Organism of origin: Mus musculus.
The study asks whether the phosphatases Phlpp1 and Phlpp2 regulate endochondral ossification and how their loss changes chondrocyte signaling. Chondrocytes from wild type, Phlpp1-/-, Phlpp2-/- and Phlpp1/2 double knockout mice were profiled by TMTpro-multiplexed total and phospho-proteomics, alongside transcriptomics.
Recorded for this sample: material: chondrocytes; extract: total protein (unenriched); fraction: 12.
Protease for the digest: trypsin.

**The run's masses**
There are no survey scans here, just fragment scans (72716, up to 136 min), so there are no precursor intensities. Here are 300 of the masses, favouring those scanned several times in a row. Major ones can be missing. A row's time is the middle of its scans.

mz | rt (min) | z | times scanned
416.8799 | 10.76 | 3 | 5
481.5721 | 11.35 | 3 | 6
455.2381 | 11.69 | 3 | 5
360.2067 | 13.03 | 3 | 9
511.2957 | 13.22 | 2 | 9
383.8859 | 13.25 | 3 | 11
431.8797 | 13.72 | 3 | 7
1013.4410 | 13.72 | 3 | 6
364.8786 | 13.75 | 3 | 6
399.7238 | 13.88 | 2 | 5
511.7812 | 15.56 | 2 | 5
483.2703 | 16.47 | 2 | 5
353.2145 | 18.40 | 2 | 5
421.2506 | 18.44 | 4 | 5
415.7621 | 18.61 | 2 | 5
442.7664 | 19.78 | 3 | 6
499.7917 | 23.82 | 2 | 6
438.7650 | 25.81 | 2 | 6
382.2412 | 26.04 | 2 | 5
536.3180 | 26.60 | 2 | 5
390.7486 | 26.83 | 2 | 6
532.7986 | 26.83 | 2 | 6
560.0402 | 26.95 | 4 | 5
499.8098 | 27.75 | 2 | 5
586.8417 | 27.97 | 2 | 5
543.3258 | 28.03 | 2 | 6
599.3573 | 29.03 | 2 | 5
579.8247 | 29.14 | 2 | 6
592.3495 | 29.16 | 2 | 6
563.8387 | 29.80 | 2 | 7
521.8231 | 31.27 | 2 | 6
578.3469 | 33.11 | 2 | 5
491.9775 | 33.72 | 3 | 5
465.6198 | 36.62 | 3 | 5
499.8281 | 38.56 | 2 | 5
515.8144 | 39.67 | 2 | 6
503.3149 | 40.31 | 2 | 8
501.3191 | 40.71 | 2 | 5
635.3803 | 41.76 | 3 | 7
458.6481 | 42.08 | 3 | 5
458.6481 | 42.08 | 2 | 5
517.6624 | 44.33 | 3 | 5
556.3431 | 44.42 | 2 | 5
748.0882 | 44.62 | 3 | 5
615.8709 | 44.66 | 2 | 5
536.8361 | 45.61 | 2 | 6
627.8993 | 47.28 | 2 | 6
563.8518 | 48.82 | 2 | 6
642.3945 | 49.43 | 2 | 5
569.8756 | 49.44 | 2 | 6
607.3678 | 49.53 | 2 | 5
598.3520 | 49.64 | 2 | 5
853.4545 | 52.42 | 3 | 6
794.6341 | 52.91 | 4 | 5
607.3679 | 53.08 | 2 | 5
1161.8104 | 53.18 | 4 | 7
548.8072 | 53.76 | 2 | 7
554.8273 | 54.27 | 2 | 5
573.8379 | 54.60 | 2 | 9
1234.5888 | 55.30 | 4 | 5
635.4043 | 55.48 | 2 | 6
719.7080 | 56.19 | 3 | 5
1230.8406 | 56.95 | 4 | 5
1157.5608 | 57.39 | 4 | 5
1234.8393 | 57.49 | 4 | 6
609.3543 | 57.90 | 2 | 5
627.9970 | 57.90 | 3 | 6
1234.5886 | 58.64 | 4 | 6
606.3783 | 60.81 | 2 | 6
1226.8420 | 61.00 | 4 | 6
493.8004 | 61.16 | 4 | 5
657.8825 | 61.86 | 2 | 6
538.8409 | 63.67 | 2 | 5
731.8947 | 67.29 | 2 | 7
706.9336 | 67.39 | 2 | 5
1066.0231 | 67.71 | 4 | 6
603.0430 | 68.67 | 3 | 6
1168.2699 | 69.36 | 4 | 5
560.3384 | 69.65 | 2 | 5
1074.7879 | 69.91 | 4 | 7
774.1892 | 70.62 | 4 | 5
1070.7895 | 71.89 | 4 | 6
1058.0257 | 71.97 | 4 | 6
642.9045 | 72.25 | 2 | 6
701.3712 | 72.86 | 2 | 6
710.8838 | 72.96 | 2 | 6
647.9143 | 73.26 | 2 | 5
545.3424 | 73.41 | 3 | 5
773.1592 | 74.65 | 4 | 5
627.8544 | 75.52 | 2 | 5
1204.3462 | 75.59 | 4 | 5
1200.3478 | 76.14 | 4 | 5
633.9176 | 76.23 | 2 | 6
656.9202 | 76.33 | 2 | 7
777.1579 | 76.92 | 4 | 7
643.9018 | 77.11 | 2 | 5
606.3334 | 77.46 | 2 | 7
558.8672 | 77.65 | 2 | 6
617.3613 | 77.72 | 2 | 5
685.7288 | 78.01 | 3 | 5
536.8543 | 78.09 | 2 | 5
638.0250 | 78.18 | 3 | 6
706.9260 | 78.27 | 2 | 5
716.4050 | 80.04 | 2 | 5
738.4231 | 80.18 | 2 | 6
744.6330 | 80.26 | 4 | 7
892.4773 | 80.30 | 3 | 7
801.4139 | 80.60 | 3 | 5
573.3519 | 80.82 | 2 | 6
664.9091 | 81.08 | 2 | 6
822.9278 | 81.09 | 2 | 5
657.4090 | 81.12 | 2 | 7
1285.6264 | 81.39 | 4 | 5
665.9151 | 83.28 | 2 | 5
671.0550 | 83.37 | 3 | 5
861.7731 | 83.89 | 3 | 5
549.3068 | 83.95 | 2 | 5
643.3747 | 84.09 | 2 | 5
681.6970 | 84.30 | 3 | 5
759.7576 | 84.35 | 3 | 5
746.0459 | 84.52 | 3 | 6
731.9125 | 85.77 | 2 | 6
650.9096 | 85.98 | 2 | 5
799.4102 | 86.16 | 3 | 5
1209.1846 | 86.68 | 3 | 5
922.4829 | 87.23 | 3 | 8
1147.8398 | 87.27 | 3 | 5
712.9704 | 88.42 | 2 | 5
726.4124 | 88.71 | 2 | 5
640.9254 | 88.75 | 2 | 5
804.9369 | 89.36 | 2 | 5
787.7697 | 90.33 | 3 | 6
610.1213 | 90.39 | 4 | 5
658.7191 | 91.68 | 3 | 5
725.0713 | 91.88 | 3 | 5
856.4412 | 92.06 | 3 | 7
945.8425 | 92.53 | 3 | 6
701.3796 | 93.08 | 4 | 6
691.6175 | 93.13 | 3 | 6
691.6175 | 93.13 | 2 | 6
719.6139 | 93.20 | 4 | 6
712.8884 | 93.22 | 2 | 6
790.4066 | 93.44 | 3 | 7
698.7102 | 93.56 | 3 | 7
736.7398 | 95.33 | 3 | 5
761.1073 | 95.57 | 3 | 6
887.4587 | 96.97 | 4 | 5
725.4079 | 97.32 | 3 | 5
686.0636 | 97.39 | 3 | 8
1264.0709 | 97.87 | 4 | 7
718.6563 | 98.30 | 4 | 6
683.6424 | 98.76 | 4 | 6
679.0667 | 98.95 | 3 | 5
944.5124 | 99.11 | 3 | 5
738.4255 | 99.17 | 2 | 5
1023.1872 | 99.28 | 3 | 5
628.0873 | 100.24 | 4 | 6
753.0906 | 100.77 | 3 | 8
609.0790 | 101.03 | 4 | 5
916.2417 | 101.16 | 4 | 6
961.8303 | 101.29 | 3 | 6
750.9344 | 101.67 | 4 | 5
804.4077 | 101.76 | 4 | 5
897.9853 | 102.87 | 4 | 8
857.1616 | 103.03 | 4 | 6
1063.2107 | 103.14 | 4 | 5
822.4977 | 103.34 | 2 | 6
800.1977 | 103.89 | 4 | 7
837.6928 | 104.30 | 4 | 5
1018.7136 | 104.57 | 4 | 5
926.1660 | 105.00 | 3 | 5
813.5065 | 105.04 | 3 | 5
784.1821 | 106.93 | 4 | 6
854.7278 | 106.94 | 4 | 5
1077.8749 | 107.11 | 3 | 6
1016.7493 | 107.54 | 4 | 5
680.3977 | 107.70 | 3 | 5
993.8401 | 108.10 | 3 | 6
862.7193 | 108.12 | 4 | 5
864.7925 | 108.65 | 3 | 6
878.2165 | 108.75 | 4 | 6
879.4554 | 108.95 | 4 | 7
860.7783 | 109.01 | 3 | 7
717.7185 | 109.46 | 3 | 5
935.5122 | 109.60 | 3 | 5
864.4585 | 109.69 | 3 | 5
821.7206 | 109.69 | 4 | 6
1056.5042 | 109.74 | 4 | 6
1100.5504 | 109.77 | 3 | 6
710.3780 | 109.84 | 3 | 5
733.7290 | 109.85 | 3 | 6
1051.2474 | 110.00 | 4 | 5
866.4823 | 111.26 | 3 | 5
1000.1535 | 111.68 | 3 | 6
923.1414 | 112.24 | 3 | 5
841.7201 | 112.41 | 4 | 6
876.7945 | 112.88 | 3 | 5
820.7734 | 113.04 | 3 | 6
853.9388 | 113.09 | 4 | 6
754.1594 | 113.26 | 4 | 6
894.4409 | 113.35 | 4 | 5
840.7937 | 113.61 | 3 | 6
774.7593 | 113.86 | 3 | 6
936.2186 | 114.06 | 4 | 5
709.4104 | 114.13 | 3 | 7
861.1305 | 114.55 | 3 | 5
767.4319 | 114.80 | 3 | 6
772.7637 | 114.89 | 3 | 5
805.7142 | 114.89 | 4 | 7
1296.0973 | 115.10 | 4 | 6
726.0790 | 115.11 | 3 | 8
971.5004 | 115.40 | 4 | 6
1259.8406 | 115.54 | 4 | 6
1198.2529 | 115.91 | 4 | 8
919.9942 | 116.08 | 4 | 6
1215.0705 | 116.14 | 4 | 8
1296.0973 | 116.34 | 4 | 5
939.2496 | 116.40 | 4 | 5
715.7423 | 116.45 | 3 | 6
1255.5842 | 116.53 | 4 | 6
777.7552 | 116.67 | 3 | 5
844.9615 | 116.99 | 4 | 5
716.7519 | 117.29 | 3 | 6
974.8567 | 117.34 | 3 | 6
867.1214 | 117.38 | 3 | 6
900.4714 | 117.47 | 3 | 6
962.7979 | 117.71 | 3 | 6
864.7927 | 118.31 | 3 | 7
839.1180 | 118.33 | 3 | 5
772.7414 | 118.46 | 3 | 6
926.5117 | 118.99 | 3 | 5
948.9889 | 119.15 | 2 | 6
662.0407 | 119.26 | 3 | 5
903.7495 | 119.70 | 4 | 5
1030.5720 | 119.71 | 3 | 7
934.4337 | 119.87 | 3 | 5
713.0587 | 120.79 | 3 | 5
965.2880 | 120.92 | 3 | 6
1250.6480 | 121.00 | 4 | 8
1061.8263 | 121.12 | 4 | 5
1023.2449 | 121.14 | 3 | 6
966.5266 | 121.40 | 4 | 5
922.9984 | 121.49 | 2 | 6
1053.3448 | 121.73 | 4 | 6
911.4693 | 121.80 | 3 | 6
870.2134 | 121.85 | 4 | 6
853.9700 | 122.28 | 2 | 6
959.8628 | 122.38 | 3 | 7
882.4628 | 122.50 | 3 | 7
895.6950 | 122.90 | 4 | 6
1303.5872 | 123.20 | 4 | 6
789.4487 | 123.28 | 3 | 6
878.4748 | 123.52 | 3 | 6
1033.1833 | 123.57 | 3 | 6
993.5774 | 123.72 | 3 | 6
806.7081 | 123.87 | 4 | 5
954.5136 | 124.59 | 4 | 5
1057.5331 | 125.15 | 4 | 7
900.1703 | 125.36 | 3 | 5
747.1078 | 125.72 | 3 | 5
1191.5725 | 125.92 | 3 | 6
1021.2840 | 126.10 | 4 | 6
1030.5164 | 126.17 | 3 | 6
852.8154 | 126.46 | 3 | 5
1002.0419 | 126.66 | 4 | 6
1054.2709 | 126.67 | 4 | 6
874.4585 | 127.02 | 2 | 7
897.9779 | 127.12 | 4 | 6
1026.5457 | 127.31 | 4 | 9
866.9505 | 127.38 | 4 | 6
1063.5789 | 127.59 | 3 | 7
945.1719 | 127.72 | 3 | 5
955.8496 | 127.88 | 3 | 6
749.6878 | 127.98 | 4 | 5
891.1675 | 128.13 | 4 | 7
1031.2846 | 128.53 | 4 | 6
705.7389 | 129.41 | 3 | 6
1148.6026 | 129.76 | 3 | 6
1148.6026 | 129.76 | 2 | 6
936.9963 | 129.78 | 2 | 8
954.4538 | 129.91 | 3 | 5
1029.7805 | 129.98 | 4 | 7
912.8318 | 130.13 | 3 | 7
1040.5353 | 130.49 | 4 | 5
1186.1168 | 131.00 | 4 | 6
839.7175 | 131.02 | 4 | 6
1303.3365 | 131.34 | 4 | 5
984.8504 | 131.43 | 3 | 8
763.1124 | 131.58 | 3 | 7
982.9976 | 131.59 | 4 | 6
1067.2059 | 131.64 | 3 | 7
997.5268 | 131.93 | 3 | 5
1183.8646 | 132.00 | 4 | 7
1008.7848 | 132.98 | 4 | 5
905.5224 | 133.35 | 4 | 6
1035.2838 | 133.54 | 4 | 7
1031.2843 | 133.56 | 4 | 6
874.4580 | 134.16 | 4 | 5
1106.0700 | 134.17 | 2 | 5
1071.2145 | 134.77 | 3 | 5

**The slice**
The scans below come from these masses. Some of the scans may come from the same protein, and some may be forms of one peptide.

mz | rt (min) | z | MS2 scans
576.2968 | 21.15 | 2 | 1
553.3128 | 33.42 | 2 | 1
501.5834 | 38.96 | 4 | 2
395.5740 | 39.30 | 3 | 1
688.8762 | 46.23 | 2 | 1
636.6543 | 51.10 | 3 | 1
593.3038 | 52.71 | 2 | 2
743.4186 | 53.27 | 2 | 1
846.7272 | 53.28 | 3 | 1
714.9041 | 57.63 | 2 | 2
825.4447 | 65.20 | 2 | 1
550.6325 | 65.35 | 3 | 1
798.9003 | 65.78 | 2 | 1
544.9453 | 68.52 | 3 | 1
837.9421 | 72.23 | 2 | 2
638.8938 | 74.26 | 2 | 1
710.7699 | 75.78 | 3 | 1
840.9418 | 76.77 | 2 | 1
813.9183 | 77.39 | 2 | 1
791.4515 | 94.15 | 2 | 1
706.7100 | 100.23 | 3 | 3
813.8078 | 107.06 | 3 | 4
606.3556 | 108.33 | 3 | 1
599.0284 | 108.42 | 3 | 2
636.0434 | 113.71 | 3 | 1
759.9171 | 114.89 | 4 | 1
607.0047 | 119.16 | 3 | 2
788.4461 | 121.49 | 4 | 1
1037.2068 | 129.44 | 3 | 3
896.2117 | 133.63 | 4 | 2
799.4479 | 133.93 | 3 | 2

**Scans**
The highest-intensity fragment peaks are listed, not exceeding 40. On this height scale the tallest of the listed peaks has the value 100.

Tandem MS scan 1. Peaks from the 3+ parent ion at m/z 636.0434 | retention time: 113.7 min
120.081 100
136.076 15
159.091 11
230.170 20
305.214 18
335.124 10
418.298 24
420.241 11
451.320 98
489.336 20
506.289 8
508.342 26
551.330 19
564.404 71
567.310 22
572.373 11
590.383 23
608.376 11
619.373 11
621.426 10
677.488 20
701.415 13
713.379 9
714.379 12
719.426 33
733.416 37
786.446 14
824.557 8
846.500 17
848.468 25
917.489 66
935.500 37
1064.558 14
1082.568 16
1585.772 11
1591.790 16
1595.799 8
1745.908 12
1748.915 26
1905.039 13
Ions assigned: 451.320 = y1 +K[TMTpro] | 564.404 = y2 +L | 677.488 = y3 +I | 824.557 = y4 +F | 418.298 = b1 +[TMTpro]-I | 489.336 = b2 +A | 590.383 = b3 +T | 719.426 = b4 +E | 848.468 = b5 +E | 935.500 = b6 +S | 1082.568 = b7 +F | 572.373 = b3-H2O | 701.415 = b4-H2O | 917.489 = b6-H2O | 1064.558 = b7-H2O | 120.081 = imm. F | 305.214 = tag ion
Leading candidate: [TMTpro]-IATEESFFILK[TMTpro]
Match confidence: 99%
Protein: Coatomer subunit beta' (Copb2, O55029)

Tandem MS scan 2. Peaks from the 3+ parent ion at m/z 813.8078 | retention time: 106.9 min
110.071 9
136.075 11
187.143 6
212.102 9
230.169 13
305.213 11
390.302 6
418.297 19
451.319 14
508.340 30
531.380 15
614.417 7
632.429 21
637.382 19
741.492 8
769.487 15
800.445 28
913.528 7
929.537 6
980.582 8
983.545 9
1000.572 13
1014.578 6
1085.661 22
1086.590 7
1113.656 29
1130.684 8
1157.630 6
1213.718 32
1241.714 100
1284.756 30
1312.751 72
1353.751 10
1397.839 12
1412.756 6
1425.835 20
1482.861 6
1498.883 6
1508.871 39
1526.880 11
Ions assigned: 451.319 = y1 +K[TMTpro] | 508.340 = y2 +G | 637.382 = y3 +E | 800.445 = y4 +Y | 913.528 = y5 +I | 1014.578 = y6 +T | 418.297 = b1 +[TMTpro]-L | 929.537 = b5 | 1000.572 = b6 +A | 1113.656 = b7 +L | 1241.714 = b8 +Q | 1312.751 = b9 +A | 1425.835 = b10 +L | 1526.880 = b11 +T | 983.545 = b6-NH3 | 1508.871 = b11-H2O | 390.302 = a1 | 1085.661 = a7 | 1213.718 = a8 | 1284.756 = a9 | 1397.839 = a10 | 1498.883 = a11 | 136.075 = imm. Y | 305.213 = tag ion
Leading candidate: [TMTpro]-LRPEEALQALTIYEGK[TMTpro]
Match confidence: 99%
Protein: Cytoplasmic dynein 1 heavy chain 1 (Dync1h1, Q9JHU4)

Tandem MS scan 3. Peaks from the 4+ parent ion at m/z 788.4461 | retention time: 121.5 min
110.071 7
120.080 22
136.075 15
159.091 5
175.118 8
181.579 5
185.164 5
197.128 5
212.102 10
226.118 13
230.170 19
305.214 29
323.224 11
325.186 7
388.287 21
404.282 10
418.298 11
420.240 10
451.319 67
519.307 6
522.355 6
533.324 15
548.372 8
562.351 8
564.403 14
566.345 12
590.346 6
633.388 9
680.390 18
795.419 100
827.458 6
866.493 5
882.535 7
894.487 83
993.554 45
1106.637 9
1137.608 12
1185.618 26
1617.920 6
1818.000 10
Ions assigned: 451.319 = y1 +K[TMTpro] | 566.345 = y2 +D | 827.458 = y4 +FN | 1185.618 = y7 +PNF | 1617.920 = y8 +K[TMTpro] | 1818.000 = y10 +AE | 420.240 = b1 +[TMTpro]-D | 533.324 = b2 +L | 680.390 = b3 +F | 795.419 = b4 +D | 894.487 = b5 +V | 993.554 = b6 +V | 1106.637 = b7 +I | 866.493 = a5 | 212.102 = internal PN | 562.351 = internal EK[TMTpro] | 633.388 = internal AEK[TMTpro] | 120.080 = imm. F | 305.214 = tag ion
Leading candidate: [TMTpro]-DLFDVVIVQAEK[TMTpro]PNFFNDK[TMTpro]
Match confidence: 99%
Protein: 5'-nucleotidase domain-containing protein 3 (Nt5dc3, Q3UHB1)

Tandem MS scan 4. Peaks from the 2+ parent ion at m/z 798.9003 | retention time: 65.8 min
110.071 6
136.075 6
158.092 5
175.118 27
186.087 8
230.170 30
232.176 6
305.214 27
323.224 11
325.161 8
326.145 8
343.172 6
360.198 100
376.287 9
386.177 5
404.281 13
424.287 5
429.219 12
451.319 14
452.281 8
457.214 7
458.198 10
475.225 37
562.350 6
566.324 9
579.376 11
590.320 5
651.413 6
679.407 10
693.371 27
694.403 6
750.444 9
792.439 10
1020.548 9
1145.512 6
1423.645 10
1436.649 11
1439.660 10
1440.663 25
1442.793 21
Ions assigned: 175.118 = y1 +R | 360.198 = y3 +GQ | 475.225 = y4 +N[Deamidated] | 1145.512 = y12 | 452.281 = b1 +[TMTpro]-F | 566.324 = b3 +GG | 679.407 = b4 +L | 750.444 = b5 +A | 158.092 = y1-NH3 | 343.172 = y3-NH3 | 457.214 = y4-H2O | 458.198 = y4-NH3 | 424.287 = a1 | 651.413 = a4 | 186.087 = internal GQ | 305.214 = tag ion
Leading candidate: [TMTpro]-FGGLAAGEDN[Deamidated]GQR
Match confidence: 99%
Protein: Alkyldihydroxyacetonephosphate synthase, peroxisomal (Agps, Q8C0I1)

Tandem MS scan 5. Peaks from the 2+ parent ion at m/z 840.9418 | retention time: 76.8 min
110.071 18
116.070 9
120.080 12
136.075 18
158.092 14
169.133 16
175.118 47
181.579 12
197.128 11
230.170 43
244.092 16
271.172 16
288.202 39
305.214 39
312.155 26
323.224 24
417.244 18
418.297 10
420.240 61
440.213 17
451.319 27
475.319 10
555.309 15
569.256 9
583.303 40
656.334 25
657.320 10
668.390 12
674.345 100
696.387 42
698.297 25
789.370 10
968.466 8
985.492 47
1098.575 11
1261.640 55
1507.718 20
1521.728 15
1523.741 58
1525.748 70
Ions assigned: 175.118 = y1 +R | 288.202 = y2 +L | 417.244 = y3 +E | 674.345 = y5 +QE | 789.370 = y6 +D | 985.492 = y8 +PV | 1098.575 = y9 +I | 1261.640 = y10 +Y | 420.240 = b1 +[TMTpro]-D | 583.303 = b2 +Y | 696.387 = b3 +I | 158.092 = y1-NH3 | 271.172 = y2-NH3 | 656.334 = y5-H2O | 657.320 = y5-NH3 | 968.466 = y8-NH3 | 555.309 = a2 | 668.390 = a3 | 169.133 = internal PV-CO | 197.128 = internal PV | 244.092 = internal DQ | 312.155 = internal PVD | 440.213 = internal PVDQ | 569.256 = internal PVDQE | 698.297 = internal PVDQEE | 136.075 = imm. Y | 305.214 = tag ion
Leading candidate: [TMTpro]-DYIPVDQEELR
Match confidence: 99%
Protein: Cytoplasmic dynein 1 heavy chain 1 (Dync1h1, Q9JHU4)

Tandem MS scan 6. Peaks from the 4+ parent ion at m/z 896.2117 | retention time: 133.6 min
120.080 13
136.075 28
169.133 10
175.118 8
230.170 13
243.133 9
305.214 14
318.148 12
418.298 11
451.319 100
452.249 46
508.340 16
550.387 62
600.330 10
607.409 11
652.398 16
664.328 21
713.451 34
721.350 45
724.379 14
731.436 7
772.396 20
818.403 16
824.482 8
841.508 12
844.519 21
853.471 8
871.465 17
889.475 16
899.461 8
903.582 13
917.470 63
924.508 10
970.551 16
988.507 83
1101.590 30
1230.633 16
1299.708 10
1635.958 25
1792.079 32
Ions assigned: 451.319 = y1 +K[TMTpro] | 550.387 = y2 +V | 713.451 = y3 +Y | 841.508 = y4 +Q | 970.551 = y5 +E | 1299.708 = y8 +TEV | 452.249 = b1 +[TMTpro]-M[Oxidation] | 664.328 = b3 +PD | 721.350 = b4 +G | 818.403 = b5 +P | 917.470 = b6 +V | 988.507 = b7 +A | 1101.590 = b8 +L | 1230.633 = b9 +E | 824.482 = y4-NH3 | 600.330 = b3-CH4SO | 853.471 = b6-CH4SO | 899.461 = b6-H2O | 924.508 = b7-CH4SO | 889.475 = a6 | 243.133 = internal LE | 318.148 = internal AVM[Oxidation] | 136.075 = imm. Y | 305.214 = tag ion
Leading candidate: [TMTpro]-M[Oxidation]PDGPVALEESYSAVM[Oxidation]GIVTEVEQYVK[TMTpro]
Match confidence: 99%
Protein: Cytoplasmic dynein 1 heavy chain 1 (Dync1h1, Q9JHU4)

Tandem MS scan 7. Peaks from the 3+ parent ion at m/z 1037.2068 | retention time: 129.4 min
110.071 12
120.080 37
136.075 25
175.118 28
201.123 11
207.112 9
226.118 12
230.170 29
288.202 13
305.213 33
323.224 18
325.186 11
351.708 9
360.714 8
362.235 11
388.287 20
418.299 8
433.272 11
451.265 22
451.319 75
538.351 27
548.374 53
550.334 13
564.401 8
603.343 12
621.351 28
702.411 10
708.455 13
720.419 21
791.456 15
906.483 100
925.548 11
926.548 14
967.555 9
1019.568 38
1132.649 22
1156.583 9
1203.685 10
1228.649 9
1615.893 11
Ions assigned: 175.118 = y1 +R | 288.202 = y2 +L | 451.265 = y3 +Y | 550.334 = y4 +V | 925.548 = y7 +YLV | 1228.649 = y10 +TSD | 433.272 = b1 +[TMTpro]-Q | 621.351 = b3 +TS | 720.419 = b4 +V | 791.456 = b5 +A | 906.483 = b6 +D | 1019.568 = b7 +L | 1132.649 = b8 +L | 1203.685 = b9 +A | 603.343 = b3-H2O | 702.411 = b4-H2O | 120.080 = imm. F | 136.075 = imm. Y | 305.213 = tag ion
Leading candidate: [TMTpro]-QTSVADLLASFNDQSTSDYLVVYLR
Match confidence: 99%
Protein: Ubiquitin thioesterase OTUB1 (Otub1, Q7TQI3)

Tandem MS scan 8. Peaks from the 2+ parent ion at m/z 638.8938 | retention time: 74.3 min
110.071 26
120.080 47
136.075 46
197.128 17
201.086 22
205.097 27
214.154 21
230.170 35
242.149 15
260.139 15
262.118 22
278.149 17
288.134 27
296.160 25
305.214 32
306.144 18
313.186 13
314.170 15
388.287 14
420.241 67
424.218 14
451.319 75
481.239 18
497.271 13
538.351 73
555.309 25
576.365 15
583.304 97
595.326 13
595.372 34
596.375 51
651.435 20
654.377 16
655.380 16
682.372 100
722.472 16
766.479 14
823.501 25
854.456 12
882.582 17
Ions assigned: 451.319 = y1 +K[TMTpro] | 538.351 = y2 +S | 651.435 = y3 +I | 722.472 = y4 +A | 242.149 = b2 +QL | 313.186 = b3 +A | 555.309 = b5 +EL | 296.160 = b3-NH3 | 424.218 = b4-H2O | 214.154 = a2 | 314.170 = internal LAE | 305.214 = tag ion
Leading candidate: QLAELAISK[TMTpro]
Match confidence: 99%
Protein: Coatomer subunit beta' (Copb2, O55029)

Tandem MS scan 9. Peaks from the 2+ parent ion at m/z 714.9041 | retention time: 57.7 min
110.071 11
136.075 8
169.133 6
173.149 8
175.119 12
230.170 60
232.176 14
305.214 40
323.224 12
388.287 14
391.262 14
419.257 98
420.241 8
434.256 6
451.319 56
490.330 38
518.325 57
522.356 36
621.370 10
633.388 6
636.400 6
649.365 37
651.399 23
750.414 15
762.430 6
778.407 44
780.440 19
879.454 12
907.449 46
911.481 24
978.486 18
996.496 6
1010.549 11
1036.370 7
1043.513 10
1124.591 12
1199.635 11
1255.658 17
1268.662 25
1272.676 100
Ions assigned: 451.319 = y1 +K[TMTpro] | 522.356 = y2 +A | 651.399 = y3 +E | 780.440 = y4 +E | 911.481 = y5 +M | 1010.549 = y6 +V | 419.257 = b1 +[TMTpro]-N | 518.325 = b2 +V | 649.365 = b3 +M | 778.407 = b4 +E | 907.449 = b5 +E | 978.486 = b6 +A | 633.388 = y3-H2O | 762.430 = y4-H2O | 391.262 = a1 | 490.330 = a2 | 621.370 = a3 | 750.414 = a4 | 879.454 = a5 | 305.214 = tag ion
Leading candidate: [TMTpro]-NVMEEAK[TMTpro]
Match confidence: 99%
Protein: Coatomer subunit beta' (Copb2, O55029)

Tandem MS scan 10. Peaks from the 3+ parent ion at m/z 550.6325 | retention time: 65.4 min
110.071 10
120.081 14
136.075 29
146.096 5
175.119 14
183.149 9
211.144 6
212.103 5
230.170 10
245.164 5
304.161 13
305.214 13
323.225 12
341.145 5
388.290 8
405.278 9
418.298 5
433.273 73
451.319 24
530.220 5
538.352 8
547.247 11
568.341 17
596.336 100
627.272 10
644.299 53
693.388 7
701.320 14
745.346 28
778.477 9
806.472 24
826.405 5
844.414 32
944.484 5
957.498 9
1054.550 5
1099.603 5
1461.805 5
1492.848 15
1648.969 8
Ions assigned: 175.119 = y1 +R | 304.161 = y2 +E | 547.247 = y4 +NE | 644.299 = y5 +P | 745.346 = y6 +T | 844.414 = y7 +V | 957.498 = y8 +L | 1054.550 = y9 +P | 433.273 = b1 +[TMTpro]-Q | 596.336 = b2 +Y | 693.388 = b3 +P | 806.472 = b4 +L | 530.220 = y4-NH3 | 627.272 = y5-NH3 | 826.405 = y7-H2O | 405.278 = a1 | 568.341 = a2 | 778.477 = a4 | 183.149 = internal PL-CO | 211.144 = internal PL | 212.103 = internal PN | 341.145 = internal PNE | 136.075 = imm. Y | 305.214 = tag ion
Leading candidate: [TMTpro]-QYPLVTPNEER
Match confidence: 99%
Protein: Coatomer subunit beta' (Copb2, O55029)

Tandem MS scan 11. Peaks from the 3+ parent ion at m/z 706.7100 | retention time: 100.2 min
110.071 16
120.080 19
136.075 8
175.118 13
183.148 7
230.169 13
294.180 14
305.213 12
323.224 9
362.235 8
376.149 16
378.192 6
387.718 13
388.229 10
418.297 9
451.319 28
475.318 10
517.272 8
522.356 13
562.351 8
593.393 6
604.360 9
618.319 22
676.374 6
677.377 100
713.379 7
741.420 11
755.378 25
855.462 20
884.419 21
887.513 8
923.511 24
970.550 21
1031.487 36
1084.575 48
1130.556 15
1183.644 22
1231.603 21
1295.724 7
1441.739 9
Ions assigned: 175.118 = y1 +R | 388.229 = y4 +AAA | 517.272 = y5 +E | 618.319 = y6 +T | 755.378 = y7 +H | 378.192 = y7++ | 884.419 = y8 +E | 1031.487 = y9 +F | 1130.556 = y10 +V | 1231.603 = y11 +T | 1441.739 = y13 +PL | 362.235 = b1 +[TMTpro]-G | 475.318 = b2 +I | 562.351 = b3 +S | 677.377 = b4 +D | 887.513 = b6 +PL | 970.550 = b7-H2O | 110.071 = imm. H | 120.080 = imm. F | 305.213 = tag ion
Leading candidate: [TMTpro]-GISDPLTVFEHTEAAAR
Match confidence: 99%
Protein: Alkyldihydroxyacetonephosphate synthase, peroxisomal (Agps, Q8C0I1)
Probable co-eluting peptide: [TMTpro]-LGEHNIDVLEGNEQFINAAK[TMTpro] [z=4] - 451.319 = y1 | 522.356 = y2 | 593.393 = y3 | 604.360 = b3 | 741.420 = b4 | 855.462 = b5 | 1295.724 = b9

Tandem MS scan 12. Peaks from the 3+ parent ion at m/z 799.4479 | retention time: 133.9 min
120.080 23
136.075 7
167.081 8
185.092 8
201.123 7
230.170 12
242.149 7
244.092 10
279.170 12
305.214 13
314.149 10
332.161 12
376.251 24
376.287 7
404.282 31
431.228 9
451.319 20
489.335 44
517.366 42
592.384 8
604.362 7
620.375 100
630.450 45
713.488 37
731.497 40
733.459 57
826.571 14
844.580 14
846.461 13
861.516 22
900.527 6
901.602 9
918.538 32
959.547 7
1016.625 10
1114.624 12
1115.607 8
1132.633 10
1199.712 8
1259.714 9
Ions assigned: 279.170 = y2 +IF | 404.282 = b1 +[TMTpro]-V | 517.366 = b2 +L | 630.450 = b3 +I | 731.497 = b4 +T | 844.580 = b5 +L | 901.602 = b6 +G | 1016.625 = b7 +D | 1259.714 = b9 +QD | 713.488 = b4-H2O | 826.571 = b5-H2O | 376.287 = a1 | 314.149 = internal PSF-H2O | 332.161 = internal PSF | 431.228 = internal PSFV | 120.080 = imm. F | 305.214 = tag ion
Leading candidate: [TMTpro]-VLITLGDQDIDLSPSFVIF
Match confidence: 99%
Protein: Cytoplasmic dynein 1 heavy chain 1 (Dync1h1, Q9JHU4)

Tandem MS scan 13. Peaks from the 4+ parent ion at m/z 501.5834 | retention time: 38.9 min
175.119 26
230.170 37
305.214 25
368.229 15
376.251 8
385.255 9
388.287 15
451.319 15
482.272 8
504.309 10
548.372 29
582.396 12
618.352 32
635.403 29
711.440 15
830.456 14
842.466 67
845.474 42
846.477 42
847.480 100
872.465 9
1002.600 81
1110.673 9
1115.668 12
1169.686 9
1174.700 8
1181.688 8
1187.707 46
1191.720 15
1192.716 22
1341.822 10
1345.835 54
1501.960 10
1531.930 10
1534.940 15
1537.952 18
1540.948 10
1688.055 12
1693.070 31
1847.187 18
Ions assigned: -
Leading candidate: unassigned

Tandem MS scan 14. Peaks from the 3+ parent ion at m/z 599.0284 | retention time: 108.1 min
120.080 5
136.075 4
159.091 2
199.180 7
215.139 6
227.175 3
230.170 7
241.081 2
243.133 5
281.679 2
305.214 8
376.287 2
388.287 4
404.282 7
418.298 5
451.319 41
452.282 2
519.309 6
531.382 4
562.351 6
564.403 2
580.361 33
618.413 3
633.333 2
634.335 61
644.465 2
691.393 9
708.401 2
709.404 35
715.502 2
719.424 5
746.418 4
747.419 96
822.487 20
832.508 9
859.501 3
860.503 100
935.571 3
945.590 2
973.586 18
Ions assigned: 451.319 = y1 +K[TMTpro] | 580.361 = y2 +E | 709.404 = y3 +E | 822.487 = y4 +I | 935.571 = y5 +I | 404.282 = b1 +[TMTpro]-V | 519.309 = b2 +D | 634.335 = b3 +D | 747.419 = b4 +L | 860.503 = b5 +L | 973.586 = b6 +I | 562.351 = y2-H2O | 281.679 = y2-H2O++ | 691.393 = y3-H2O | 376.287 = a1 | 719.424 = a4 | 832.508 = a5 | 945.590 = a6 | 199.180 = internal LL-CO | 215.139 = internal IE-CO | 227.175 = internal LL | 243.133 = internal IE | 305.214 = tag ion
Leading candidate: [TMTpro]-VDDLLIIEEK[TMTpro]
Match confidence: 99%
Protein: Cytoplasmic dynein 1 heavy chain 1 (Dync1h1, Q9JHU4)

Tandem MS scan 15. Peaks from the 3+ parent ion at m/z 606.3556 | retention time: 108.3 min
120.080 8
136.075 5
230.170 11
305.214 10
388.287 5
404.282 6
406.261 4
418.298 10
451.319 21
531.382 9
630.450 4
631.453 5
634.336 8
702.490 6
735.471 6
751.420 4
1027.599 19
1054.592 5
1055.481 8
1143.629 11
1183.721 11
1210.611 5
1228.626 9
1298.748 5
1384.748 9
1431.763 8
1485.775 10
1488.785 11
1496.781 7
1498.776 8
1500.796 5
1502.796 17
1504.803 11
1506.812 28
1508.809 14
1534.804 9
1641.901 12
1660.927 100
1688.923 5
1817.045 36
Ions assigned: 451.319 = y1 +K[TMTpro] | 1183.721 = y7 | 1298.748 = y8 +D | 404.282 = b1 +[TMTpro]-V | 634.336 = b3 +DD | 1817.045 = p | 305.214 = tag ion
Leading candidate: [TMTpro]-VDDLLIIEEK[TMTpro] with a sodium ion in place of a proton (+21.982 Da); the site is not settled
Match confidence: 40%
Protein: Cytoplasmic dynein 1 heavy chain 1 (Dync1h1, Q9JHU4), if the peptide is right

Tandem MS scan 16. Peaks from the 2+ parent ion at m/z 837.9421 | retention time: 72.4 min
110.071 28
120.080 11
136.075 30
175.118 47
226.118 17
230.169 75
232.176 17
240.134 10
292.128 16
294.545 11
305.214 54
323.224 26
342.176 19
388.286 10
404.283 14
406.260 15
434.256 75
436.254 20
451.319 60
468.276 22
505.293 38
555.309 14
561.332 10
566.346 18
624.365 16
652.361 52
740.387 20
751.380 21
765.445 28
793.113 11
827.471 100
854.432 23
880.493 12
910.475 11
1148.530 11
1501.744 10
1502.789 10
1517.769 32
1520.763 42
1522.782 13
Ions assigned: -
Leading candidate: not identified

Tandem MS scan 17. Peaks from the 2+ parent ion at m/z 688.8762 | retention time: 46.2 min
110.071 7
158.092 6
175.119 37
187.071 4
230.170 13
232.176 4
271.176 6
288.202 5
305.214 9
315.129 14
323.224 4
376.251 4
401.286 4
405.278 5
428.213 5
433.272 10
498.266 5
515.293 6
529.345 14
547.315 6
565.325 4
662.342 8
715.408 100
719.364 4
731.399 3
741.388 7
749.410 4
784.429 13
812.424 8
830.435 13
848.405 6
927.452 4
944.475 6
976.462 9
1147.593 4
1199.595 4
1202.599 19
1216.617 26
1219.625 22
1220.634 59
Ions assigned: 175.119 = y1 +R | 288.202 = y2 +I | 401.286 = y3 +I | 529.345 = y4 +Q | 715.408 = y6 +GE | 830.435 = y7 +N[Deamidated] | 944.475 = y8 +N | 433.272 = b1 +[TMTpro]-Q | 547.315 = b2 +N | 662.342 = b3 +N[Deamidated] | 719.364 = b4 +G | 848.405 = b5 +E | 976.462 = b6 +Q | 158.092 = y1-NH3 | 271.176 = y2-NH3 | 812.424 = y7-H2O | 927.452 = y8-NH3 | 405.278 = a1 | 187.071 = internal GE | 315.129 = internal GEQ | 428.213 = internal GEQI | 305.214 = tag ion
Leading candidate: [TMTpro]-QNN[Deamidated]GEQIIR
Match confidence: 99%
Protein: Zinc finger transcription factor Trps1 (Trps1, Q925H1)

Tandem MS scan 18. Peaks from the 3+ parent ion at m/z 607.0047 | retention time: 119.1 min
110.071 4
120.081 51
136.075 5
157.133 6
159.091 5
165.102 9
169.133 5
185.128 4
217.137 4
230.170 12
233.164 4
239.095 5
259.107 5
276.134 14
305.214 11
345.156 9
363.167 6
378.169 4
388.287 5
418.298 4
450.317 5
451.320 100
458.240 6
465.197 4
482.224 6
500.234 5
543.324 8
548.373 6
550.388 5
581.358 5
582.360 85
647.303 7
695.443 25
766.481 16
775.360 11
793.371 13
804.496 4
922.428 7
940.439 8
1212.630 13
Ions assigned: 451.320 = y1 +K[TMTpro] | 582.360 = y2 +M | 695.443 = y3 +L | 766.481 = y4 +A | 276.134 = b2 +FQ | 363.167 = b3 +S | 793.371 = b7 | 940.439 = b8 +F | 259.107 = b2-NH3 | 345.156 = b3-H2O | 458.240 = b4-H2O | 647.303 = b6-NH3 | 775.360 = b7-H2O | 922.428 = b8-H2O | 157.133 = internal LA-CO | 185.128 = internal LA | 465.197 = internal STEF | 120.081 = imm. F | 305.214 = tag ion
Leading candidate: FQSISTEFLALMK[TMTpro]
Match confidence: 99%
Protein: Cytoplasmic dynein 1 heavy chain 1 (Dync1h1, Q9JHU4)

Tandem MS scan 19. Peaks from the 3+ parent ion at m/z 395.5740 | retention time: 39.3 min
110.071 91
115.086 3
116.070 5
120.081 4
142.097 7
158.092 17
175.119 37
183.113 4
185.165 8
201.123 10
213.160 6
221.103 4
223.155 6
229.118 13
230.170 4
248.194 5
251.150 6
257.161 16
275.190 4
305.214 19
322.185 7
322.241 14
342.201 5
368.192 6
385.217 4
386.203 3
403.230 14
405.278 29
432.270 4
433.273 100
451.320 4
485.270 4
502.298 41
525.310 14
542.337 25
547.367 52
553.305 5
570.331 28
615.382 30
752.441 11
Ions assigned: 175.119 = y1 +R | 403.230 = y3 +EV | 502.298 = y4 +V | 615.382 = y5 +L | 752.441 = y6 +H | 433.273 = b1 +[TMTpro]-Q | 570.331 = b2 +H | 158.092 = y1-NH3 | 257.161 = y2-NH3 | 385.217 = y3-H2O | 386.203 = y3-NH3 | 485.270 = y4-NH3 | 553.305 = b2-NH3 | 405.278 = a1 | 542.337 = a2 | 185.165 = internal LV-CO | 201.123 = internal VE-CO | 213.160 = internal LV | 223.155 = internal HL-CO | 229.118 = internal VE | 251.150 = internal HL | 342.201 = internal LVE | 110.071 = imm. H | 305.214 = tag ion
Leading candidate: [TMTpro]-QHLVEVR
Match confidence: 99%
Protein: Cytoplasmic dynein 1 heavy chain 1 (Dync1h1, Q9JHU4)

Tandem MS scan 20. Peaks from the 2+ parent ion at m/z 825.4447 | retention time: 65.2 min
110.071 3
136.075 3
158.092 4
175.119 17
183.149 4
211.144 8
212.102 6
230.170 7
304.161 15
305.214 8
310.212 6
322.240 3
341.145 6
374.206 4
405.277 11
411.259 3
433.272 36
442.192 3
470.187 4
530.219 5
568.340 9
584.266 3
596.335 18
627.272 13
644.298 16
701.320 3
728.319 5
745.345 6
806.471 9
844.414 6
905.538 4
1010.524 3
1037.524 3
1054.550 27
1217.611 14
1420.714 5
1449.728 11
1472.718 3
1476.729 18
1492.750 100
Same neutral mass as scan 10, at another charge and at about the same time. The peaks in common include scan 10's b2, b4, y1, y2, y5, y6, y7 and y9.
Ions assigned: 175.119 = y1 +R | 304.161 = y2 +E | 644.298 = y5 +PNE | 745.345 = y6 +T | 844.414 = y7 +V | 1054.550 = y9 +PL | 1217.611 = y10 +Y | 433.272 = b1 +[TMTpro]-Q | 596.335 = b2 +Y | 806.471 = b4 +PL | 905.538 = b5 +V | 158.092 = y1-NH3 | 530.219 = y4-NH3 | 627.272 = y5-NH3 | 728.319 = y6-NH3 | 1037.524 = y9-NH3 | 405.277 = a1 | 568.340 = a2 | 183.149 = internal PL-CO | 211.144 = internal PL | 212.102 = internal PN | 310.212 = internal PLV | 341.145 = internal PNE | 374.206 = internal YPL | 411.259 = internal PLVT | 442.192 = internal TPNE | 470.187 = internal PNEE | 136.075 = imm. Y | 305.214 = tag ion
Leading candidate: [TMTpro]-QYPLVTPNEER
Match confidence: 99%
Protein: Coatomer subunit beta' (Copb2, O55029)

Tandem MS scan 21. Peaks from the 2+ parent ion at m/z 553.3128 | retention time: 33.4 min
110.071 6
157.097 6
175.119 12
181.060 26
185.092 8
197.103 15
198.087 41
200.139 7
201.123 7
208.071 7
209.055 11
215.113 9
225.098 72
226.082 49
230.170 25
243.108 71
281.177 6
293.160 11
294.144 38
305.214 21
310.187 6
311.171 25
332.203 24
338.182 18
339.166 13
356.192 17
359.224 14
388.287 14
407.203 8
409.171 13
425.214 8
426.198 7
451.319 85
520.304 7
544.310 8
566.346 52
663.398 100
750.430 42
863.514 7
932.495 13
Ions assigned: 451.319 = y1 +K[TMTpro] | 566.346 = y2 +D | 663.398 = y3 +P | 750.430 = y4 +S | 863.514 = y5 +I | 243.108 = b2 +QN | 356.192 = b3 +I | 225.098 = b2-H2O | 226.082 = b2-NH3 | 338.182 = b3-H2O | 339.166 = b3-NH3 | 425.214 = b4-H2O | 426.198 = b4-NH3 | 215.113 = a2 | 544.310 = p-H2O++ | 157.097 = internal SP-CO | 185.092 = internal SP | 201.123 = internal IS | 305.214 = tag ion
Leading candidate: QNISPDK[TMTpro]
Match confidence: 99%
Protein: Cytoplasmic dynein 1 heavy chain 1 (Dync1h1, Q9JHU4)

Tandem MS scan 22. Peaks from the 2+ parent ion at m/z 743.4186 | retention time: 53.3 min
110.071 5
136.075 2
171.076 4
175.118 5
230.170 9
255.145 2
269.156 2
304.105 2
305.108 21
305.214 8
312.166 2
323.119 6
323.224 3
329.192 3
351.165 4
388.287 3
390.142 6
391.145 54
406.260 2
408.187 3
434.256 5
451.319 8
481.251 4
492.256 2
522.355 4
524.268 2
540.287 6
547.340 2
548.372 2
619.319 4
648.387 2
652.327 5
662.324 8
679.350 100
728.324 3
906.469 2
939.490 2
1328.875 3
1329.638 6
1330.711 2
Ions assigned: 451.319 = y1 +K[TMTpro] | 939.490 = y5 | 434.256 = b1 +[TMTpro]-E | 547.340 = b2 +L | 648.387 = b3 +T | 906.469 = b5 +EE | 406.260 = a1 | 305.214 = tag ion
Leading candidate: [TMTpro]-ELTEEEK[TMTpro]
Match confidence: 90%
Protein: Cytoplasmic dynein 1 heavy chain 1 (Dync1h1, Q9JHU4) (or a close relative)

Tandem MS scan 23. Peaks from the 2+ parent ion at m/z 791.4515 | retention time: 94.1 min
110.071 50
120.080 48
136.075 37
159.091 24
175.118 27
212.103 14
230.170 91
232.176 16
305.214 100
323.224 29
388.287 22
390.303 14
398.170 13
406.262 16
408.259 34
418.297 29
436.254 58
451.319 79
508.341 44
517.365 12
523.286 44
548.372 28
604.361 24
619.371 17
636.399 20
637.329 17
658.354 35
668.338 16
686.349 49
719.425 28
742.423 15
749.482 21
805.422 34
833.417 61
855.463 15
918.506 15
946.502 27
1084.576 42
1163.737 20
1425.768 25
Ions assigned: 451.319 = y1 +K[TMTpro] | 508.341 = y2 +G | 636.399 = y3 +Q | 749.482 = y4 +L | 436.254 = b1 +[TMTpro]-M | 523.286 = b2 +S | 686.349 = b3 +Y | 833.417 = b4 +F | 946.502 = b5 +L | 619.371 = y3-NH3 | 668.338 = b3-H2O | 408.259 = a1 | 658.354 = a3 | 805.422 = a4 | 918.506 = a5 | 398.170 = internal SYF | 120.080 = imm. F | 136.075 = imm. Y | 305.214 = tag ion
Leading candidate: [TMTpro]-MSYFLQGK[TMTpro]
Match confidence: 99%
Protein: Coatomer subunit beta' (Copb2, O55029)

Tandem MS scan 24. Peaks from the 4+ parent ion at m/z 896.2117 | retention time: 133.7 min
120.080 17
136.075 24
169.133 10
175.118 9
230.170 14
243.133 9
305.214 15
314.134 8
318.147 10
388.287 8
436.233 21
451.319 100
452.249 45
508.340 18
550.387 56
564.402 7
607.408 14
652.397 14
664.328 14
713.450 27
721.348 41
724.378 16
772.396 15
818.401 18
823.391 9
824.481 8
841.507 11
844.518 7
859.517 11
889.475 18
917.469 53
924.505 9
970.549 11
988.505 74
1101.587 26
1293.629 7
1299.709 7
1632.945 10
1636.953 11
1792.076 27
Same precursor as scan 6 and at about the same time. Recurring here: that scan's b7, b8, y1, y2, y3, y4, y5 and y8.
Ions assigned: 451.319 = y1 +K[TMTpro] | 550.387 = y2 +V | 713.450 = y3 +Y | 841.507 = y4 +Q | 970.549 = y5 +E | 1299.709 = y8 +TEV | 452.249 = b1 +[TMTpro]-M[Oxidation] | 664.328 = b3 +PD | 721.348 = b4 +G | 818.401 = b5 +P | 917.469 = b6 +V | 988.505 = b7 +A | 1101.587 = b8 +L | 824.481 = y4-NH3 | 924.505 = b7-CH4SO | 889.475 = a6 | 243.133 = internal LE | 318.147 = internal AVM[Oxidation] | 136.075 = imm. Y | 305.214 = tag ion
Leading candidate: [TMTpro]-M[Oxidation]PDGPVALEESYSAVM[Oxidation]GIVTEVEQYVK[TMTpro]
Match confidence: 99%
Protein: Cytoplasmic dynein 1 heavy chain 1 (Dync1h1, Q9JHU4)

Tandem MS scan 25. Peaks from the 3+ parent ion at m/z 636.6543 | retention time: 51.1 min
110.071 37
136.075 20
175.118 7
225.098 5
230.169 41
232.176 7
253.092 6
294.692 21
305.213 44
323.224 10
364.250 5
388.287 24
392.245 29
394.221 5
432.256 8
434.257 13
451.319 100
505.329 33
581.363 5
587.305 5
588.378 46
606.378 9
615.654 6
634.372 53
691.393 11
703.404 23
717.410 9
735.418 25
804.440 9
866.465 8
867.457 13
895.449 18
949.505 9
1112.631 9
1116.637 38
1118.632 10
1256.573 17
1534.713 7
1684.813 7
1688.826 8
Ions assigned: 451.319 = y1 +K[TMTpro] | 588.378 = y2 +H | 294.692 = y2++ | 703.404 = y3 +D | 866.465 = y4 +Y | 392.245 = b1 +[TMTpro]-S | 505.329 = b2 +L | 634.372 = b3 +E | 735.418 = b4 +T | 895.449 = b5 +C[Carbamidomethyl] | 949.505 = y5-CH4SO | 1256.573 = y7-H2O | 717.410 = b4-H2O | 364.250 = a1 | 606.378 = a3 | 867.457 = a5 | 225.098 = internal DH-CO | 253.092 = internal DH | 110.071 = imm. H | 136.075 = imm. Y | 305.213 = tag ion
Leading candidate: [TMTpro]-SLETC[Carbamidomethyl]M[Oxidation]YDHK[TMTpro]
Match confidence: 99%
Protein: Cytoplasmic dynein 1 heavy chain 1 (Dync1h1, Q9JHU4)

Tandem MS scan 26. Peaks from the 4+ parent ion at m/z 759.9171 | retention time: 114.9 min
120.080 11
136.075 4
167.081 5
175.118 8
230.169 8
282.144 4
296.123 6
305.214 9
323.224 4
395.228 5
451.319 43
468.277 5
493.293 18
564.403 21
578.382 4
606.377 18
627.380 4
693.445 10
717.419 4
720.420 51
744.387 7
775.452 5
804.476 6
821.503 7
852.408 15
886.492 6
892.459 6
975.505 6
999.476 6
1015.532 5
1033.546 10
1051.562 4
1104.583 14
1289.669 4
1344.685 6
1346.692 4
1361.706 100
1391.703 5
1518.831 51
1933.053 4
Ions assigned: 451.319 = y1 +K[TMTpro] | 564.403 = y2 +L | 693.445 = y3 +E | 821.503 = y4 +Q | 1933.053 = y14 | 493.293 = b2 +[TMTpro]-TS | 606.377 = b3 +I | 720.420 = b4 +N | 1033.546 = b7 +PSE | 1104.583 = b8 +A | 804.476 = y4-NH3 | 886.492 = b6-H2O | 1015.532 = b7-H2O | 578.382 = a3 | 282.144 = internal PPS | 395.228 = internal PPSI | 120.080 = imm. F | 305.214 = tag ion
Leading candidate: [TMTpro]-TSINPSEAPPSIVNEDFLQELK[TMTpro]
Match confidence: 90%
Protein: Alkyldihydroxyacetonephosphate synthase, peroxisomal (Agps, Q8C0I1)

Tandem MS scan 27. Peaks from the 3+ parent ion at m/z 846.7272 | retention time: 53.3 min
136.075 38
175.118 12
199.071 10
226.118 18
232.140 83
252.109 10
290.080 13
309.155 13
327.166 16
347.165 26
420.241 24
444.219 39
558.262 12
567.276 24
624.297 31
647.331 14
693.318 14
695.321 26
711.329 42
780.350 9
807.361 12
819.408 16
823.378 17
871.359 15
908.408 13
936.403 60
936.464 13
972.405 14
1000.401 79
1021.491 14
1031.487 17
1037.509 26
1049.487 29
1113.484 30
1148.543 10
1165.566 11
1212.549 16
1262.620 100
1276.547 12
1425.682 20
Ions assigned: 175.118 = y1 +R | 232.140 = y2 +G | 347.165 = y3 +N[Deamidated] | 444.219 = y4 +P | 558.262 = y5 +N | 695.321 = y6 +H | 823.378 = y7 +Q | 936.464 = y8 +I | 1037.509 = y9 +T | 1165.566 = y10 +Q | 1262.620 = y11 +P | 1425.682 = y12 +Y | 420.241 = b1 +[TMTpro]-D | 567.276 = b2 +M[Oxidation] | 624.297 = b3 +G | 711.329 = b4 +S | 871.359 = b5 +C[Carbamidomethyl] | 1000.401 = b6 +E | 1113.484 = b7 +I | 1276.547 = b8 +Y | 1148.543 = y10-NH3 | 647.331 = b4-CH4SO | 693.318 = b4-H2O | 807.361 = b5-CH4SO | 936.403 = b6-CH4SO | 1049.487 = b7-CH4SO | 1212.549 = b8-CH4SO | 972.405 = a6 | 226.118 = internal PQ | 252.109 = internal HN | 290.080 = internal C[Carbamidomethyl]E | 309.155 = internal PQT-H2O | 327.166 = internal PQT | 136.075 = imm. Y
Leading candidate: [TMTpro]-DM[Oxidation]GSC[Carbamidomethyl]EIYPQTIQHNPN[Deamidated]GR
Match confidence: 99%
Protein: Coatomer subunit beta' (Copb2, O55029)

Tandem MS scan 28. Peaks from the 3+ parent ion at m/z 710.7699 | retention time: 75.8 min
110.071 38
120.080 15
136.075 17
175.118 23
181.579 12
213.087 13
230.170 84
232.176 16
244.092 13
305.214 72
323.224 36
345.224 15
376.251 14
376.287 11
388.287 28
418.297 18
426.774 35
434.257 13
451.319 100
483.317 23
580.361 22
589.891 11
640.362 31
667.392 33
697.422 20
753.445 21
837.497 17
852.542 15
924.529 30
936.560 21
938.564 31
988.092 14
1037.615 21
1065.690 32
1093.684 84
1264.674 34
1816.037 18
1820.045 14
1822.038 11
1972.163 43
Ions assigned: 451.319 = y1 +K[TMTpro] | 580.361 = y2 +E | 667.392 = y3 +S | 837.497 = y5 +GL | 924.529 = y6 +S | 1037.615 = y7 +I | 852.542 = b2 +[TMTpro]-K[TMTpro]D | 426.774 = b2++ | 483.317 = b3++ +L | 1093.684 = b4 +Q | 1065.690 = a4 | 305.214 = tag ion
Leading candidate: [TMTpro]-K[TMTpro]DLQISGLSEK[TMTpro]
Match confidence: 99%
Protein: Zinc finger transcription factor Trps1 (Trps1, Q925H1)

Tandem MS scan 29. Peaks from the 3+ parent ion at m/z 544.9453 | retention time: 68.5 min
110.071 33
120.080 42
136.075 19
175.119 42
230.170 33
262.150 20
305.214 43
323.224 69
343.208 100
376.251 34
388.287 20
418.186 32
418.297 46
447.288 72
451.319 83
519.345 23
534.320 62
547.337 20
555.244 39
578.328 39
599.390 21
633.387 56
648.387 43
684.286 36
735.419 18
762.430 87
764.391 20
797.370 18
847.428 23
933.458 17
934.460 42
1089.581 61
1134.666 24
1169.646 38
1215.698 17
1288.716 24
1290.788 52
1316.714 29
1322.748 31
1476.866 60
Ions assigned: 175.119 = y1 +R | 418.297 = b1 +[TMTpro]-L | 547.337 = b2 +E | 735.419 = b4 +ST | 519.345 = a2 | 136.075 = imm. Y | 305.214 = tag ion
Leading candidate: [TMTpro]-LESTLNYGM[Oxidation]ER
Match confidence: 90%
Protein: Coatomer subunit beta' (Copb2, O55029)

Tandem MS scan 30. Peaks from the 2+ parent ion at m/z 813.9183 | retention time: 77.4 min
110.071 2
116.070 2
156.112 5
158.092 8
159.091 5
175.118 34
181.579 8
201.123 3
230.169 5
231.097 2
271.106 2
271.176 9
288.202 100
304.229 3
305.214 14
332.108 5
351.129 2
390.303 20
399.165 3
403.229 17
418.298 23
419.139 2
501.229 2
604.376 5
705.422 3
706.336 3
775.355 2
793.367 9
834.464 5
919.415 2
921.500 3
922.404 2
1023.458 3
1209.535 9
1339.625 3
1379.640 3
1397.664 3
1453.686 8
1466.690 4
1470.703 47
Ions assigned: 175.118 = y1 +R | 288.202 = y2 +L | 403.229 = y3 +D | 706.336 = y6 +STD | 793.367 = y7 +S | 922.404 = y8 +E | 1023.458 = y9 +T | 1209.535 = y10 +W | 418.298 = b1 +[TMTpro]-I | 604.376 = b2 +W | 705.422 = b3 +T | 834.464 = b4 +E | 921.500 = b5 +S | 1339.625 = b9 | 158.092 = y1-NH3 | 271.176 = y2-NH3 | 501.229 = y4-NH3 | 775.355 = y7-H2O | 390.303 = a1 | 231.097 = internal TE | 332.108 = internal TDD | 419.139 = internal STDD | 159.091 = imm. W | 305.214 = tag ion
Leading candidate: [TMTpro]-IWTESSTDDLR
Match confidence: 99%
Protein: Zinc finger transcription factor Trps1 (Trps1, Q925H1)

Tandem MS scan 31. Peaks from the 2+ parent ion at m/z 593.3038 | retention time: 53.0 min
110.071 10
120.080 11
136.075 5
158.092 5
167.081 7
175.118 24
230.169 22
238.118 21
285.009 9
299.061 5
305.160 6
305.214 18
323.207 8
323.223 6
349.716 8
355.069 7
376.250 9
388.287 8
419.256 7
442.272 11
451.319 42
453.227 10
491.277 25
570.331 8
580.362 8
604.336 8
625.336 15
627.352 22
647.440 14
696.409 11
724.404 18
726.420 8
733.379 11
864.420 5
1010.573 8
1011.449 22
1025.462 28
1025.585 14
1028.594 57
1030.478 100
Ions assigned: 175.118 = y1 +R | 453.227 = y3 +MF | 419.256 = b1 +[TMTpro]-N | 604.336 = b3 +AN | 733.379 = b4 +E | 864.420 = b5 +M | 158.092 = y1-NH3 | 305.160 = y2-NH3 | 120.080 = imm. F | 305.214 = tag ion
Leading candidate: [TMTpro]-NANEMFR
Match confidence: 90%
Protein: Cytoplasmic dynein 1 heavy chain 1 (Dync1h1, Q9JHU4)

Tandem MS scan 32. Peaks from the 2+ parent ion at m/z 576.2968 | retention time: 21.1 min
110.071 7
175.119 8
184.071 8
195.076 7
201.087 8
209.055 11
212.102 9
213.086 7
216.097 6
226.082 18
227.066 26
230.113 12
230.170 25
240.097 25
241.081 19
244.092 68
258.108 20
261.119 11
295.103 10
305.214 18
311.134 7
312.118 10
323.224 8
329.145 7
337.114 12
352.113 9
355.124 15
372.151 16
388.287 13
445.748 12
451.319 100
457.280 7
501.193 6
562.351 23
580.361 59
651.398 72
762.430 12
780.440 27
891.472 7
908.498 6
Ions assigned: 451.319 = y1 +K[TMTpro] | 580.361 = y2 +E | 651.398 = y3 +A | 780.440 = y4 +E | 908.498 = y5 +Q | 244.092 = b2 +DQ | 372.151 = b3 +Q | 501.193 = b4 +E | 562.351 = y2-H2O | 762.430 = y4-H2O | 891.472 = y5-NH3 | 445.748 = y5-H2O++ | 226.082 = b2-H2O | 227.066 = b2-NH3 | 355.124 = b3-NH3 | 216.097 = a2 | 201.087 = internal EA | 230.113 = internal QE-CO | 240.097 = internal QE-H2O | 258.108 = internal QE | 311.134 = internal QEA-H2O | 329.145 = internal QEA | 305.214 = tag ion
Leading candidate: DQQEAEK[TMTpro]
Match confidence: 99%
Protein: Cytoplasmic dynein 1 heavy chain 1 (Dync1h1, Q9JHU4)

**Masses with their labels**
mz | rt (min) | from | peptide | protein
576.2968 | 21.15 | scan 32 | DQQEAEK[TMTpro] | Dync1h1
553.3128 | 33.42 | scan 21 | QNISPDK[TMTpro] | Dync1h1
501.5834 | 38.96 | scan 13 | not assigned | -
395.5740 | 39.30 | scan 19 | [TMTpro]-QHLVEVR | Dync1h1
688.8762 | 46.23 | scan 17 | [TMTpro]-QNN[Deamidated]GEQIIR | Trps1
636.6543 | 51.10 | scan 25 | [TMTpro]-SLETC[Carbamidomethyl]M[Oxidation]YDHK[TMTpro] | Dync1h1
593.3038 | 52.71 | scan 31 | [TMTpro]-NANEMFR | Dync1h1
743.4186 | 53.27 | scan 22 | [TMTpro]-ELTEEEK[TMTpro] | Dync1h1 (or a close relative)
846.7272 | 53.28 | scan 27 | [TMTpro]-DM[Oxidation]GSC[Carbamidomethyl]EIYPQTIQHNPN[Deamidated]GR | Copb2
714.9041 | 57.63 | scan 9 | [TMTpro]-NVMEEAK[TMTpro] | Copb2
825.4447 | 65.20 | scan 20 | [TMTpro]-QYPLVTPNEER | Copb2
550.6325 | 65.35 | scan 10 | [TMTpro]-QYPLVTPNEER | Copb2
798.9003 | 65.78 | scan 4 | [TMTpro]-FGGLAAGEDN[Deamidated]GQR | Agps
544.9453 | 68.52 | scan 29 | [TMTpro]-LESTLNYGM[Oxidation]ER | Copb2
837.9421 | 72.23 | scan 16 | not assigned | -
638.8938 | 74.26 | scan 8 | QLAELAISK[TMTpro] | Copb2
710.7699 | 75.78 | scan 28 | [TMTpro]-K[TMTpro]DLQISGLSEK[TMTpro] | Trps1
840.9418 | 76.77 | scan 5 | [TMTpro]-DYIPVDQEELR | Dync1h1
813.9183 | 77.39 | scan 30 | [TMTpro]-IWTESSTDDLR | Trps1
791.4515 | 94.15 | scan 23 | [TMTpro]-MSYFLQGK[TMTpro] | Copb2
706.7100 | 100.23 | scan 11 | [TMTpro]-GISDPLTVFEHTEAAAR | Agps
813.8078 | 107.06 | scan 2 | [TMTpro]-LRPEEALQALTIYEGK[TMTpro] | Dync1h1
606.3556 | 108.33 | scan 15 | [TMTpro]-VDDLLIIEEK[TMTpro] + a sodium ion in place of a proton (+21.982 Da) (site open) (only a guess) | Dync1h1, if the peptide is right
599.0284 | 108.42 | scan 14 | [TMTpro]-VDDLLIIEEK[TMTpro] | Dync1h1
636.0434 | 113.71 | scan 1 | [TMTpro]-IATEESFFILK[TMTpro] | Copb2
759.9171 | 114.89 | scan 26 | [TMTpro]-TSINPSEAPPSIVNEDFLQELK[TMTpro] | Agps
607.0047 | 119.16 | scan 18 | FQSISTEFLALMK[TMTpro] | Dync1h1
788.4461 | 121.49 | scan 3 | [TMTpro]-DLFDVVIVQAEK[TMTpro]PNFFNDK[TMTpro] | Nt5dc3
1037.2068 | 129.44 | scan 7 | [TMTpro]-QTSVADLLASFNDQSTSDYLVVYLR | Otub1
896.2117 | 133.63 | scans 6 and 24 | [TMTpro]-M[Oxidation]PDGPVALEESYSAVM[Oxidation]GIVTEVEQYVK[TMTpro] | Dync1h1
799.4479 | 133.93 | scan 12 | [TMTpro]-VLITLGDQDIDLSPSFVIF | Dync1h1

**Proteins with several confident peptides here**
- Scans 1, 8, 9, 10, 20, 23, 27 and 29: 7 peptides of Coatomer subunit beta' (Copb2, O55029). These scans cover residues 263-273, 347-365, 479-489, 672-680, 730-737 and 823-840 of its 905 residues.
- Scans 2, 5, 6, 12, 14, 18, 19, 21, 22, 24, 25, 31 and 32: 12 peptides of Cytoplasmic dynein 1 heavy chain 1 (Dync1h1, Q9JHU4). These scans cover residues 575-581, 845-854, 861-870, 1009-1015, 1024-1050, 1269-1284, 1566-1578, 2878-2888, 3244-3250, 3300-3306, 3658-3676 and 4229-4235 of its 4644 residues. 1 of the peptides could also come from a close relative. Scan 15 may belong here too.
- Scans 4, 11 and 26: 3 peptides of Alkyldihydroxyacetonephosphate synthase, peroxisomal (Agps, Q8C0I1). These scans cover residues 135-156, 478-490 and 574-590 of its 645 residues.
- Scans 17, 28 and 30: 3 peptides of Zinc finger transcription factor Trps1 (Trps1, Q925H1). These scans cover residues 73-83, 780-790 and 938-946 of its 1281 residues.